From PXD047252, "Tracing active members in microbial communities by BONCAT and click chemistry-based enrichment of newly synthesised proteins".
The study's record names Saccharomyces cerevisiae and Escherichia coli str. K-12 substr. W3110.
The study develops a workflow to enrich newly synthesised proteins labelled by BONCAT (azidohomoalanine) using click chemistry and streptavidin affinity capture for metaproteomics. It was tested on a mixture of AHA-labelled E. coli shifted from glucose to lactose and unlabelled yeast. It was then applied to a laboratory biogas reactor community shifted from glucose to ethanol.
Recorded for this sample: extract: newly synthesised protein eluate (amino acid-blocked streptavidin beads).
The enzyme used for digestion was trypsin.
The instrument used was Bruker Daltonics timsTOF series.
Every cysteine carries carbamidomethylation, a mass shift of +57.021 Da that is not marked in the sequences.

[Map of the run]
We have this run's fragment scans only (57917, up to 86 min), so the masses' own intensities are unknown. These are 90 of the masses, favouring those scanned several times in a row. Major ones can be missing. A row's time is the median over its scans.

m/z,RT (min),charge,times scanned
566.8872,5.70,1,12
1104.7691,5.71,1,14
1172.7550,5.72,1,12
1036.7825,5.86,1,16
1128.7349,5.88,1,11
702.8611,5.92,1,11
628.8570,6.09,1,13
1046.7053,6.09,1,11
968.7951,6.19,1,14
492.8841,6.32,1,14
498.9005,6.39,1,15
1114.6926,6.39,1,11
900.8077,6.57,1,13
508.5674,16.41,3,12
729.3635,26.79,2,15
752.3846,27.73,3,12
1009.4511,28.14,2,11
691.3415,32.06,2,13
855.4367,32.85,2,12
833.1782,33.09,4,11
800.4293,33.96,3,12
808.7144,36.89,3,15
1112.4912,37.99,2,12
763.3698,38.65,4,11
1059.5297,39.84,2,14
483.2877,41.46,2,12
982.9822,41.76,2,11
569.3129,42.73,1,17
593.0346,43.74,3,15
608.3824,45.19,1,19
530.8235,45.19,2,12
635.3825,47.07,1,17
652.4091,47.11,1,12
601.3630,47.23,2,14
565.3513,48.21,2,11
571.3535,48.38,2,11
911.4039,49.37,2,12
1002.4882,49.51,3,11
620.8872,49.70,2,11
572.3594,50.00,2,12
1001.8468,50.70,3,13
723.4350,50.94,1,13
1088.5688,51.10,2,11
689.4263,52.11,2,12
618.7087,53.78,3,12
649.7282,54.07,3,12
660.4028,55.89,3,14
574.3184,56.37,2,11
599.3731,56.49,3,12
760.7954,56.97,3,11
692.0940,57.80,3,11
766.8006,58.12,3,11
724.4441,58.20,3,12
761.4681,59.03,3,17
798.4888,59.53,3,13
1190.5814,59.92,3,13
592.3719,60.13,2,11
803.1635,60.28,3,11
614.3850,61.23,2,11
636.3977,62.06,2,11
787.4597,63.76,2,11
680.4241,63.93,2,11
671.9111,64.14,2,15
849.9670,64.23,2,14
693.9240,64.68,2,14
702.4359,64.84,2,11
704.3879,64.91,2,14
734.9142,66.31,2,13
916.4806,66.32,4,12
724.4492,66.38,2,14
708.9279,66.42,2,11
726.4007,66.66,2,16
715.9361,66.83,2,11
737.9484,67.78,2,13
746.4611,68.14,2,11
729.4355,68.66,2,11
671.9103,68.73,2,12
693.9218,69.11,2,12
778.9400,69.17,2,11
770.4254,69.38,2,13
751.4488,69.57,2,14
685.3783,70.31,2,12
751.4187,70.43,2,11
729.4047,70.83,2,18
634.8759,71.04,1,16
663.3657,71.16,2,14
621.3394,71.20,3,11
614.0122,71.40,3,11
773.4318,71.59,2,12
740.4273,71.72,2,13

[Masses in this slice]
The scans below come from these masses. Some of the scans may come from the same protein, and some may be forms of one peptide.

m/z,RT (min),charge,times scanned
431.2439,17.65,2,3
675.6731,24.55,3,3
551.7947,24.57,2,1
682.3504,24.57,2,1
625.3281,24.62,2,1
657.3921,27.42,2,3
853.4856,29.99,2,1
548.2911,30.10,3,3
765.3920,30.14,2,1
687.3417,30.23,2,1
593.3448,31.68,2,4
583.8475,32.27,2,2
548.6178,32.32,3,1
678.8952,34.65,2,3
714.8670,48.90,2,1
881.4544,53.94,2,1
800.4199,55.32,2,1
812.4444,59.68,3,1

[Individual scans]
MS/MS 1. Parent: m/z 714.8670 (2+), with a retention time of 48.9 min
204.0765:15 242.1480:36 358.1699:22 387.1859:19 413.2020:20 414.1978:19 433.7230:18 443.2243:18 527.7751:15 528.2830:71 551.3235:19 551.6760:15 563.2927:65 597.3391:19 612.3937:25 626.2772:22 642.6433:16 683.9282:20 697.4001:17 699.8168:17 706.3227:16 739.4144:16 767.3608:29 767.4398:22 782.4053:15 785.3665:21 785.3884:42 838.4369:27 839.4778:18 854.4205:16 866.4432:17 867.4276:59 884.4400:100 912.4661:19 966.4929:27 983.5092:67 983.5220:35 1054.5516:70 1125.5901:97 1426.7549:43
Assignments:
| m/z | ion |
|---|---|
| 387.1859 | b4 |
| 785.3884 | b8 |
| 884.4400 | b9 |
| 983.5220 | b10 |
| 1054.5516 | b11 |
| 1125.5901 | b12 |
| 767.3608 | b8-H2O |
| 866.4432 | b9-H2O |
| 867.4276 | b9-NH3 |
| 966.4929 | b10-NH3 |
| 242.1480 | int VAA |
Call: GLTDAAQQVVAAVEG
Estimated confidence: 90%
Other candidates: none in contention

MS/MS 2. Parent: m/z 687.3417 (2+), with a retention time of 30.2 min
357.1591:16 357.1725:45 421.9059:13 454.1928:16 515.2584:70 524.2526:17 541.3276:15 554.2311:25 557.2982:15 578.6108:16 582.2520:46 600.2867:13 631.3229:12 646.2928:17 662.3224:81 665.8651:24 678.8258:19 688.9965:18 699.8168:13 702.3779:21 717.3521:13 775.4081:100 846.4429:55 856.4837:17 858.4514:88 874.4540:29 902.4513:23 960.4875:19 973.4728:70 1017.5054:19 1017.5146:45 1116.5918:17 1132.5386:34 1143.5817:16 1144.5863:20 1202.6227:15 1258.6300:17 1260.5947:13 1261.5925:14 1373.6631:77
Assignments:
| m/z | ion |
|---|---|
| 515.2584 | y4 |
| 662.3224 | y5 |
| 775.4081 | y6 |
| 846.4429 | y7 |
| 960.4875 | y8 |
| 1017.5146 | y9 |
| 1132.5386 | y10 |
| 1260.5947 | y12 |
| 357.1725 | b4 |
| 1143.5817 | b11 |
| 582.2520 | b7-NH3 |
| 678.8258 | precursor-NH3(2+) |
| 1144.5863 | b11 isotope |
| 1261.5925 | y12 isotope |
Call: LGADGNALFRQPD
Estimated confidence: 99%
Other candidates: none in contention

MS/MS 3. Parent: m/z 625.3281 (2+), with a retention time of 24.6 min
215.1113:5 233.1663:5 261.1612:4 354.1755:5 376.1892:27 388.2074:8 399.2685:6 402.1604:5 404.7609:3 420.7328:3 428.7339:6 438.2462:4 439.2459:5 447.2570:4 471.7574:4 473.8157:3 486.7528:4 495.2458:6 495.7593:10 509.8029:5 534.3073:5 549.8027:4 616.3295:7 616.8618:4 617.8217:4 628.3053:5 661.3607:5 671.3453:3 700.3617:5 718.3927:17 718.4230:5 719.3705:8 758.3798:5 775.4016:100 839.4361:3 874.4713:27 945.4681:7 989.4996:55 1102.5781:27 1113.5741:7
Assignments:
| m/z | ion |
|---|---|
| 661.3607 | y6 |
| 718.3927 | y7 |
| 775.4016 | y8 |
| 388.2074 | y8(2+) |
| 874.4713 | y9 |
| 989.4996 | y10 |
| 495.2458 | y10(2+) |
| 1102.5781 | y11 |
| 261.1612 | b2 |
| 376.1892 | b3 |
| 700.3617 | y7-H2O |
| 758.3798 | y8-NH3 |
| 428.7339 | y9-H2O(2+) |
| 628.3053 | b7-H2O |
| 233.1663 | a2 |
| 616.3295 | precursor-H2O(2+) |
Call: FLDVGGGATKER
Estimated confidence: 99%
Other candidates: none in contention

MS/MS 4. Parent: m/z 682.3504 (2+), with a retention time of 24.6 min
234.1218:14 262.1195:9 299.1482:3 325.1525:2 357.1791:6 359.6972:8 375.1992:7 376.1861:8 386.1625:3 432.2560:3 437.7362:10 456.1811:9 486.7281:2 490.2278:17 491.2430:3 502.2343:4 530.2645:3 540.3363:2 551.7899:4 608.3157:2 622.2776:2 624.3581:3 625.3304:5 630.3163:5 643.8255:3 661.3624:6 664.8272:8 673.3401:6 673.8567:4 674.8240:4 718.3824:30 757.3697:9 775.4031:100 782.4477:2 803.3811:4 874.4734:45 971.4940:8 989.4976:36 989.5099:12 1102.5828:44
Against scan 3, this peptide measures about 114.04 Da heavier. Recurring here: scan 3's y6, y7, y8, y9, y10 and y11. Moved by the same mass: that scan's b2 to 375.1992 (b3 here), b3 to 490.2278 (b4 here).
Assignments:
| m/z | ion |
|---|---|
| 432.2560 | y3 |
| 661.3624 | y6 |
| 718.3824 | y7 |
| 359.6972 | y7(2+) |
| 775.4031 | y8 |
| 874.4734 | y9 |
| 437.7362 | y9(2+) |
| 989.4976 | y10 |
| 1102.5828 | y11 |
| 551.7899 | y11(2+) |
| 625.3304 | y12(2+) |
| 262.1195 | b2 |
| 375.1992 | b3 |
| 490.2278 | b4 |
| 971.4940 | y10-H2O |
| 234.1218 | a2 |
| 673.3401 | precursor-H2O(2+) |
| 376.1861 | int FLD |
Call: NFLDVGGGATKER
Estimated confidence: 99%
Other candidates: none in contention

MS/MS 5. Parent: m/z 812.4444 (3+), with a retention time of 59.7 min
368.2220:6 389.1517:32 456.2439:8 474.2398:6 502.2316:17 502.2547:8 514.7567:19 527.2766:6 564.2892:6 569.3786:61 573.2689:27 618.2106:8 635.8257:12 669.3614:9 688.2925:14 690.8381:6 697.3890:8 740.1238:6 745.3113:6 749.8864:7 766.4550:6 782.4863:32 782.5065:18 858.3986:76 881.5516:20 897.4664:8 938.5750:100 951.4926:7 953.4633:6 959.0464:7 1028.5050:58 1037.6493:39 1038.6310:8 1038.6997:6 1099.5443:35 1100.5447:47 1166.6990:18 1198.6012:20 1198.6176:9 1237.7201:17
Assignments:
| m/z | ion |
|---|---|
| 569.3786 | y5 |
| 782.4863 | y7 |
| 881.5516 | y8 |
| 938.5750 | y9 |
| 1037.6493 | y10 |
| 1166.6990 | y11 |
| 1237.7201 | y12 |
| 389.1517 | b3 |
| 502.2316 | b4 |
| 573.2689 | b5 |
| 688.2925 | b6 |
| 745.3113 | b7 |
| 858.3986 | b8 |
| 1028.5050 | b10 |
| 1099.5443 | b11 |
| 1198.6176 | b12 |
| 959.0464 | y20-NH3(2+) |
| 953.4633 | b9-H2O |
| 474.2398 | a4 |
| 1100.5447 | b11 isotope |
Call: CDLIADGIIGAVAEVGVNVPVVVR
Estimated confidence: 99%
Other candidates: none in contention

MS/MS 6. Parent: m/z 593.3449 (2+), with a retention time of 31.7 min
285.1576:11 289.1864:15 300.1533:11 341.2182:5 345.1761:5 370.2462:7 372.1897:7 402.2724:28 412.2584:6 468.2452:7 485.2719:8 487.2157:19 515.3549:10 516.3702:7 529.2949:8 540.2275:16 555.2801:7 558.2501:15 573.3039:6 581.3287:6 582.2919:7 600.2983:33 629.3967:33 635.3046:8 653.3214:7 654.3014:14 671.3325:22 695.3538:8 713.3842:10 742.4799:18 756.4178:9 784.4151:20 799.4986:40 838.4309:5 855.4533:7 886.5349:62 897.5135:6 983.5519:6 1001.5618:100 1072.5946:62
Assignments:
| m/z | ion |
|---|---|
| 289.1864 | y3 |
| 402.2724 | y4 |
| 515.3549 | y5 |
| 629.3967 | y6 |
| 742.4799 | y7 |
| 799.4986 | y8 |
| 886.5349 | y9 |
| 1001.5618 | y10 |
| 1072.5946 | y11 |
| 300.1533 | b3 |
| 671.3325 | b7 |
| 784.4151 | b8 |
| 897.5135 | b9 |
| 983.5519 | y10-H2O |
| 653.3214 | b7-H2O |
| 654.3014 | b7-NH3 |
| 756.4178 | a8 |
| 285.1576 | int GLN |
| 341.2182 | int LNI |
| 372.1897 | int SGLN |
Call: LADSGLNIIAAK
Estimated confidence: 99%
Other candidates: none in contention

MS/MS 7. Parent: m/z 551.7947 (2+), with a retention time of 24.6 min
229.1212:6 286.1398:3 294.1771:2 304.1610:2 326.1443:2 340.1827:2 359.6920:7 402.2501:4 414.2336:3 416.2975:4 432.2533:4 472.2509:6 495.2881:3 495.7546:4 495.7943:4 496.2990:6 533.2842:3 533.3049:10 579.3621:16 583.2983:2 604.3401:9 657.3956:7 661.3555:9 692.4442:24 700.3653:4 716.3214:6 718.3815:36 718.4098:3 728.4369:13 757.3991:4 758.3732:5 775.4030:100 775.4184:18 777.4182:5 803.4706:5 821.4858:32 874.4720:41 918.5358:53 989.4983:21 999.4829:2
Compared with scan 3, the neutral mass is about 147.07 Da lighter. Recurring here: scan 3's y6, y7, y8, y9 and y10.
Assignments:
| m/z | ion |
|---|---|
| 304.1610 | y2 |
| 432.2533 | y3 |
| 533.3049 | y4 |
| 604.3401 | y5 |
| 661.3555 | y6 |
| 718.3815 | y7 |
| 359.6920 | y7(2+) |
| 775.4030 | y8 |
| 874.4720 | y9 |
| 989.4983 | y10 |
| 700.3653 | y7-H2O |
| 757.3991 | y8-H2O |
| 758.3732 | y8-NH3 |
Call: LDVGGGATKER
Estimated confidence: 99%
Other candidates: none in contention

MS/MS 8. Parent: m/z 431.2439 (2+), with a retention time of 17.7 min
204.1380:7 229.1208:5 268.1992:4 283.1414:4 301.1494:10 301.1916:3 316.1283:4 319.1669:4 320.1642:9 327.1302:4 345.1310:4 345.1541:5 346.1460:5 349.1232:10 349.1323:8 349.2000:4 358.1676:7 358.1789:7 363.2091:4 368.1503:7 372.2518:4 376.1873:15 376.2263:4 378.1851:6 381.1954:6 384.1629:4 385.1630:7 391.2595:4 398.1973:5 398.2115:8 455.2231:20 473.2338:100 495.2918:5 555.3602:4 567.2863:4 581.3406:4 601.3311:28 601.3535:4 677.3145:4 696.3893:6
Assignments: no assignments
Call: none found

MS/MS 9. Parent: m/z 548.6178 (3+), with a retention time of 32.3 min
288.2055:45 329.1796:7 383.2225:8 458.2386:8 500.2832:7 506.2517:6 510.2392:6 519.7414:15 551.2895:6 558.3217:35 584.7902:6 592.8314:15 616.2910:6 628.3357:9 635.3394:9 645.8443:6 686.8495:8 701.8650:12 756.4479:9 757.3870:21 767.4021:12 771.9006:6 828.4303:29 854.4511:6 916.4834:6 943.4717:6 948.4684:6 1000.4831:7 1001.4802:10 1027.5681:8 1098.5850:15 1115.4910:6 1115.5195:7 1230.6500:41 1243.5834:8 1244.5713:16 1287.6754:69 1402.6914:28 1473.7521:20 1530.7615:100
Compared with scan 2, this peptide measures about 270.16 Da heavier. Moved by the same mass: scan 2's y8 to 1230.6500 (y10 here), y9 to 1287.6754 (y11 here), y10 to 1402.6914 (y12 here), y12 to 1530.7615 (y14 here).
Assignments:
| m/z | ion |
|---|---|
| 288.2055 | y2 |
| 500.2832 | y4 |
| 628.3357 | y5 |
| 558.3217 | y9(2+) |
| 1230.6500 | y10 |
| 1287.6754 | y11 |
| 1402.6914 | y12 |
| 701.8650 | y12(2+) |
| 1473.7521 | y13 |
| 1530.7615 | y14 |
| 767.4021 | y6-NH3 |
| 1027.5681 | y8-NH3 |
| 1098.5850 | y9-NH3 |
| 635.3394 | y11-H2O(2+) |
| 757.3870 | y14-NH3(2+) |
Call: LGADGN[+0.9840]ALFRQPDLR
Estimated confidence: 95%
Other candidates: none in contention

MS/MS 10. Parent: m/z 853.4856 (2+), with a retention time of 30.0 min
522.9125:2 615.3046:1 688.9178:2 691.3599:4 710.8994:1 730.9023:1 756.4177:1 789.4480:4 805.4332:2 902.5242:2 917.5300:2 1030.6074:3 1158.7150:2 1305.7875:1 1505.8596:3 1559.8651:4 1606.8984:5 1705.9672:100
Assignments:
| m/z | ion |
|---|---|
| 691.3599 | y6 |
| 917.5300 | y8 |
| 1030.6074 | y9 |
| 1158.7150 | y10 |
| 1305.7875 | y11 |
| 688.9178 | y12(2+) |
| 1505.8596 | y13 |
| 1606.8984 | y14 |
| 789.4480 | b7 |
| 902.5242 | b8 |
| 730.9023 | b13(2+) |
| 1559.8651 | b14 |
| 1705.9672 | precursor |
Call: VTEAFKIILSDDKVK
Estimated confidence: 99%
Other candidates: none in contention

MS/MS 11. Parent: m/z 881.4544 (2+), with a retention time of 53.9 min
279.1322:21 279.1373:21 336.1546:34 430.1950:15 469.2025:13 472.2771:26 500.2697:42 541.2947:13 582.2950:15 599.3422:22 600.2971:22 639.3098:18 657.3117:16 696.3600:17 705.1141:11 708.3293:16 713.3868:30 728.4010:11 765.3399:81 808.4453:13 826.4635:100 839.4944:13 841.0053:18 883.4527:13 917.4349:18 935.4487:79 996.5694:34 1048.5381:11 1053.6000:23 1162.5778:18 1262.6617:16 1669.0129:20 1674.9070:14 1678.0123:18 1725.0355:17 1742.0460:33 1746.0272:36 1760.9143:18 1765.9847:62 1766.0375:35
Assignments:
| m/z | ion |
|---|---|
| 279.1373 | y2 |
| 708.3293 | y7 |
| 826.4635 | b9 |
| 500.2697 | y5-CH4SO |
| 808.4453 | b9-H2O |
Call: AVSGLDVLADIGSDVALM[+15.9949]
Estimated confidence: 30%
Other candidates: none in contention

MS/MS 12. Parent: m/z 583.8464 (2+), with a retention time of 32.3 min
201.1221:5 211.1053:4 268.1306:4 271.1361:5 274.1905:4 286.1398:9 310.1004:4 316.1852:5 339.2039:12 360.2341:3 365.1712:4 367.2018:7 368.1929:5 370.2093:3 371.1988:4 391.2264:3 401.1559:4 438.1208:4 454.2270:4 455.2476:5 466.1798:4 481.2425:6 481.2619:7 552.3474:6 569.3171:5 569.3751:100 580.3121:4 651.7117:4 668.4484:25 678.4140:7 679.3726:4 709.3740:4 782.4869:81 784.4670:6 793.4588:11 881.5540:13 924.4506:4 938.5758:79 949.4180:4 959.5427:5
Compared with scan 5, the neutral mass is about 1268.63 Da lighter. The peaks in common include scan 5's y5, y7, y8 and y9.
Assignments:
| m/z | ion |
|---|---|
| 274.1905 | y2 |
| 569.3751 | y5 |
| 668.4484 | y6 |
| 782.4869 | y7 |
| 881.5540 | y8 |
| 938.5758 | y9 |
| 286.1398 | b3 |
| 552.3474 | y5-NH3 |
| 211.1053 | b2-H2O |
| 268.1306 | b3-H2O |
| 481.2425 | b5-H2O |
| 580.3121 | b6-H2O |
| 201.1221 | a2 |
| 370.2093 | int VGVN |
Call: EVGVNVPVVVR
Estimated confidence: 99%
Other candidates: none in contention

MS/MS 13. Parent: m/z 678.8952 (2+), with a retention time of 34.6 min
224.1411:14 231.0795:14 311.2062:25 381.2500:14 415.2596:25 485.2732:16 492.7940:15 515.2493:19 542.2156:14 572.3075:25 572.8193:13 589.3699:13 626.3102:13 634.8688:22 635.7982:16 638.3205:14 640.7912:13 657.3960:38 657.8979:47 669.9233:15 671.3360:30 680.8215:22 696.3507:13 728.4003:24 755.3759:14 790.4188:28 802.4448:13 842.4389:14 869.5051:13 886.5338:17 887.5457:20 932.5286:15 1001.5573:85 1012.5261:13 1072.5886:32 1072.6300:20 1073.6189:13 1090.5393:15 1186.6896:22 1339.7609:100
Assignments:
| m/z | ion |
|---|---|
| 886.5338 | y9 |
| 1001.5573 | y10 |
| 1072.5886 | y11 |
| 728.4003 | b7 |
| 842.4389 | b8 |
| 869.5051 | y9-NH3 |
Call: K[+43.0058]LADSGLNIIAAK
Estimated confidence: 20%
Other candidates: [+43.0058]-KLADSGLNIIAAK (15%)
Positional isomers that this scan does not fully resolve.

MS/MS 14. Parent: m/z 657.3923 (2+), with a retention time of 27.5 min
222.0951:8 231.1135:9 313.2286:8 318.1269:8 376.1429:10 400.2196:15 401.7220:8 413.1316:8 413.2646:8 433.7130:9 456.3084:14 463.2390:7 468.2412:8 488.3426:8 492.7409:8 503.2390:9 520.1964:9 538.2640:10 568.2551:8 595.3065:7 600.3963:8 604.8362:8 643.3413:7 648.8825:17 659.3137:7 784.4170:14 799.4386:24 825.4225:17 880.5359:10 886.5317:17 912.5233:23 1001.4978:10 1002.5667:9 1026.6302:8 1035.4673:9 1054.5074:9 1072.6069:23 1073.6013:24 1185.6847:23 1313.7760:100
Against scan 6, the neutral mass is about 128.09 Da heavier. The peaks in common include scan 6's y9 and y11. Moved by the same mass: that scan's b7 to 799.4386 (b8 here), b8 to 912.5233 (b9 here).
Assignments:
| m/z | ion |
|---|---|
| 886.5317 | y9 |
| 1072.6069 | y11 |
| 1185.6847 | y12 |
| 313.2286 | b3 |
| 799.4386 | b8 |
| 400.2196 | b8(2+) |
| 912.5233 | b9 |
| 648.8825 | precursor-NH3(2+) |
| 1073.6013 | y11 isotope |
Call: KLADSGLNIIAAK
Estimated confidence: 99%
Other candidates: none in contention

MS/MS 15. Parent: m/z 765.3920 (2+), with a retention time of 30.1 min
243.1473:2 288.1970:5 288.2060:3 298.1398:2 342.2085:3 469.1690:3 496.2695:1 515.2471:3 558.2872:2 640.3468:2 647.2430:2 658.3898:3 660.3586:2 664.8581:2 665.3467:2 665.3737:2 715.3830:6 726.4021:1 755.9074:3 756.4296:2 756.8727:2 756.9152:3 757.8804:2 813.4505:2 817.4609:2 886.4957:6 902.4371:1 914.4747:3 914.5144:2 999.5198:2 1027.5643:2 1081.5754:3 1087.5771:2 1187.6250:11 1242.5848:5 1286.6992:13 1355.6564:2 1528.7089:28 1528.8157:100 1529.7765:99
Assignments:
| m/z | ion |
|---|---|
| 288.2060 | y2 |
| 1286.6992 | y11 |
| 902.4371 | b9 |
| 1242.5848 | b12 |
| 1355.6564 | b13 |
| 914.4747 | y7-NH3 |
| 1027.5643 | y8-NH3 |
| 469.1690 | b6-NH3 |
| 756.8727 | precursor-NH3(2+) |
| 1529.7765 | precursor |
Call: GADGNALFRQPDLR
Estimated confidence: 80%
Other candidates: none in contention

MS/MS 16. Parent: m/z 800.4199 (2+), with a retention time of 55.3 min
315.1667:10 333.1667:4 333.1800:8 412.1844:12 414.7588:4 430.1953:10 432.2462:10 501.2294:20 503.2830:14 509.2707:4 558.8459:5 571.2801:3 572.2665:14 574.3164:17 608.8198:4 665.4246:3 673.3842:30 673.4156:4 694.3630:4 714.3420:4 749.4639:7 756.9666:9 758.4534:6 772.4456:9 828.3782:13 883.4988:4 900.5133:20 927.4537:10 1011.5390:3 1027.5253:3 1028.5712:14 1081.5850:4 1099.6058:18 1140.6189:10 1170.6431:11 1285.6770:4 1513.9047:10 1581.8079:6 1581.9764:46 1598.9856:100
Assignments:
| m/z | ion |
|---|---|
| 333.1800 | y3 |
| 432.2462 | y4 |
| 503.2830 | y5 |
| 574.3164 | y6 |
| 673.3842 | y7 |
| 772.4456 | y8 |
| 900.5133 | y9 |
| 1028.5712 | y10 |
| 1099.6058 | y11 |
| 1170.6431 | y12 |
| 1285.6770 | y13 |
| 315.1667 | b3 |
| 430.1953 | b4 |
| 501.2294 | b5 |
| 572.2665 | b6 |
| 828.3782 | b8 |
| 927.4537 | b9 |
| 883.4988 | y9-NH3 |
| 1011.5390 | y10-NH3 |
| 1081.5850 | y11-H2O |
| 412.1844 | b4-H2O |
Call: [+43.0058]-GLTDAAQQVVAAVEGK
Estimated confidence: 90%
Other candidates: none in contention

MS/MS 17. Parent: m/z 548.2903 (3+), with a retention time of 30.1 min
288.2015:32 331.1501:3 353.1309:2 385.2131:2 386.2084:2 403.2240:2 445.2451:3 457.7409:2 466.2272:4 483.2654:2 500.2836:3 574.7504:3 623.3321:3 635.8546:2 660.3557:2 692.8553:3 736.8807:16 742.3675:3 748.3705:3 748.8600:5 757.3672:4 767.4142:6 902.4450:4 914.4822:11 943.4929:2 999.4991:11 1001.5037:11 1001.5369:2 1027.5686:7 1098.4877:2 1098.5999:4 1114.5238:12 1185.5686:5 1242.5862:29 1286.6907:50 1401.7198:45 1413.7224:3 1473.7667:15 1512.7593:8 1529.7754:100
Compared with scan 9, this peptide measures about 0.98 Da lighter. Shared peaks include that scan's y2 and y4. Moved by the same mass: that scan's y11 to 1286.6907, y12 to 1401.7198, y14 to 1529.7754.
Assignments:
| m/z | ion |
|---|---|
| 288.2015 | y2 |
| 403.2240 | y3 |
| 500.2836 | y4 |
| 1286.6907 | y11 |
| 1401.7198 | y12 |
| 736.8807 | y13(2+) |
| 1529.7754 | y14 |
| 767.4142 | y6-NH3 |
| 914.4822 | y7-NH3 |
| 457.7409 | y7-NH3(2+) |
| 1027.5686 | y8-NH3 |
| 1098.5999 | y9-NH3 |
| 692.8553 | y12-NH3(2+) |
| 1512.7593 | y14-NH3 |
Call: LGADGNALFRQPDLR
Estimated confidence: 99%
Other candidates: none in contention

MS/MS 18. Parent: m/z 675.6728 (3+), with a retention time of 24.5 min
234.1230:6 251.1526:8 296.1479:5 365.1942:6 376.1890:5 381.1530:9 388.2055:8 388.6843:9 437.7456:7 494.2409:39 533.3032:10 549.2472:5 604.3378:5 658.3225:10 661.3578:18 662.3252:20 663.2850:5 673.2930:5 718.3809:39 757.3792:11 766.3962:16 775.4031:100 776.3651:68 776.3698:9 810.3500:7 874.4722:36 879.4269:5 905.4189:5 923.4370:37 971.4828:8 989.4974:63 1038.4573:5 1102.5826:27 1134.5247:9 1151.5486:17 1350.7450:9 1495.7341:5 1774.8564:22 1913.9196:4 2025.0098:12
Against scan 4, the neutral mass is about 661.31 Da heavier. Recurring here: that scan's y6, y7, y8, y9, y9(2+), y10 and y11. Moved by the same mass: that scan's b2 to 923.4370 (b9 here), b4 to 1151.5486 (b11 here).
Assignments:
| m/z | ion |
|---|---|
| 533.3032 | y4 |
| 604.3378 | y5 |
| 661.3578 | y6 |
| 718.3809 | y7 |
| 775.4031 | y8 |
| 388.2055 | y8(2+) |
| 874.4722 | y9 |
| 437.7456 | y9(2+) |
| 989.4974 | y10 |
| 1102.5826 | y11 |
| 766.3962 | y15(2+) |
| 1774.8564 | y18 |
| 251.1526 | b2 |
| 365.1942 | b4 |
| 494.2409 | b5 |
| 296.1479 | b6(2+) |
| 662.3252 | b7 |
| 776.3698 | b8 |
| 388.6843 | b8(2+) |
| 923.4370 | b9 |
| 1151.5486 | b11 |
| 971.4828 | y10-H2O |
| 757.3792 | y15-H2O(2+) |
| 879.4269 | y18-NH3(2+) |
| 905.4189 | b9-H2O |
| 1134.5247 | b11-NH3 |
| 2025.0098 | precursor |
| 376.1890 | int FLD |
| 381.1530 | int HGGE |
| 658.3225 | int PANFLD |
Call: LHGGEPANFLDVGGGATKER
Estimated confidence: 99%
Other candidates: none in contention

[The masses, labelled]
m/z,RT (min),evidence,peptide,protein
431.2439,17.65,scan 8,no label,-
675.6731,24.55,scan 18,LHGGEPANFLDVGGGATKER,sucC
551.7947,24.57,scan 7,LDVGGGATKER,sucC
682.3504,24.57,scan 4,NFLDVGGGATKER,sucC
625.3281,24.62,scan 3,FLDVGGGATKER,sucC
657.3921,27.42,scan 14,KLADSGLNIIAAK,sucC
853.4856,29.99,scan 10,VTEAFKIILSDDKVK,sucC
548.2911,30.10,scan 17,LGADGNALFRQPDLR,sucC
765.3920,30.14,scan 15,GADGNALFRQPDLR (uncertain),"sucC, if the peptide is right"
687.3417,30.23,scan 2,LGADGNALFRQPD,sucC
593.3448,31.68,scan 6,LADSGLNIIAAK,sucC
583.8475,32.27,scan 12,EVGVNVPVVVR,sucC
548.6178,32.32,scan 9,LGADGN[+0.9840]ALFRQPDLR,sucC
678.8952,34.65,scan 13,K[+43.0058]LADSGLNIIAAK (only a guess),"sucC, if the peptide is right"
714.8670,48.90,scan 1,GLTDAAQQVVAAVEG,sucC
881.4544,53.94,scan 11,AVSGLDVLADIGSDVALM[+15.9949] (only a guess),"Regulator (Q8X7E5), if the peptide is right"
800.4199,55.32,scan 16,[+43.0058]-GLTDAAQQVVAAVEGK,sucC
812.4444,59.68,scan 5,CDLIADGIIGAVAEVGVNVPVVVR,sucC

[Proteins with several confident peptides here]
- Scans 1, 2, 3, 4, 5, 6, 7, 9, 10, 12, 14, 16, 17 and 18: 13 peptides of Succinate--CoA ligase [ADP-forming] subunit beta (sucC, P0A838). These scans cover residues 216-230, 278-312, 325-348 and 360-388 of its 388 residues. Scans 13 and 15 may belong here too.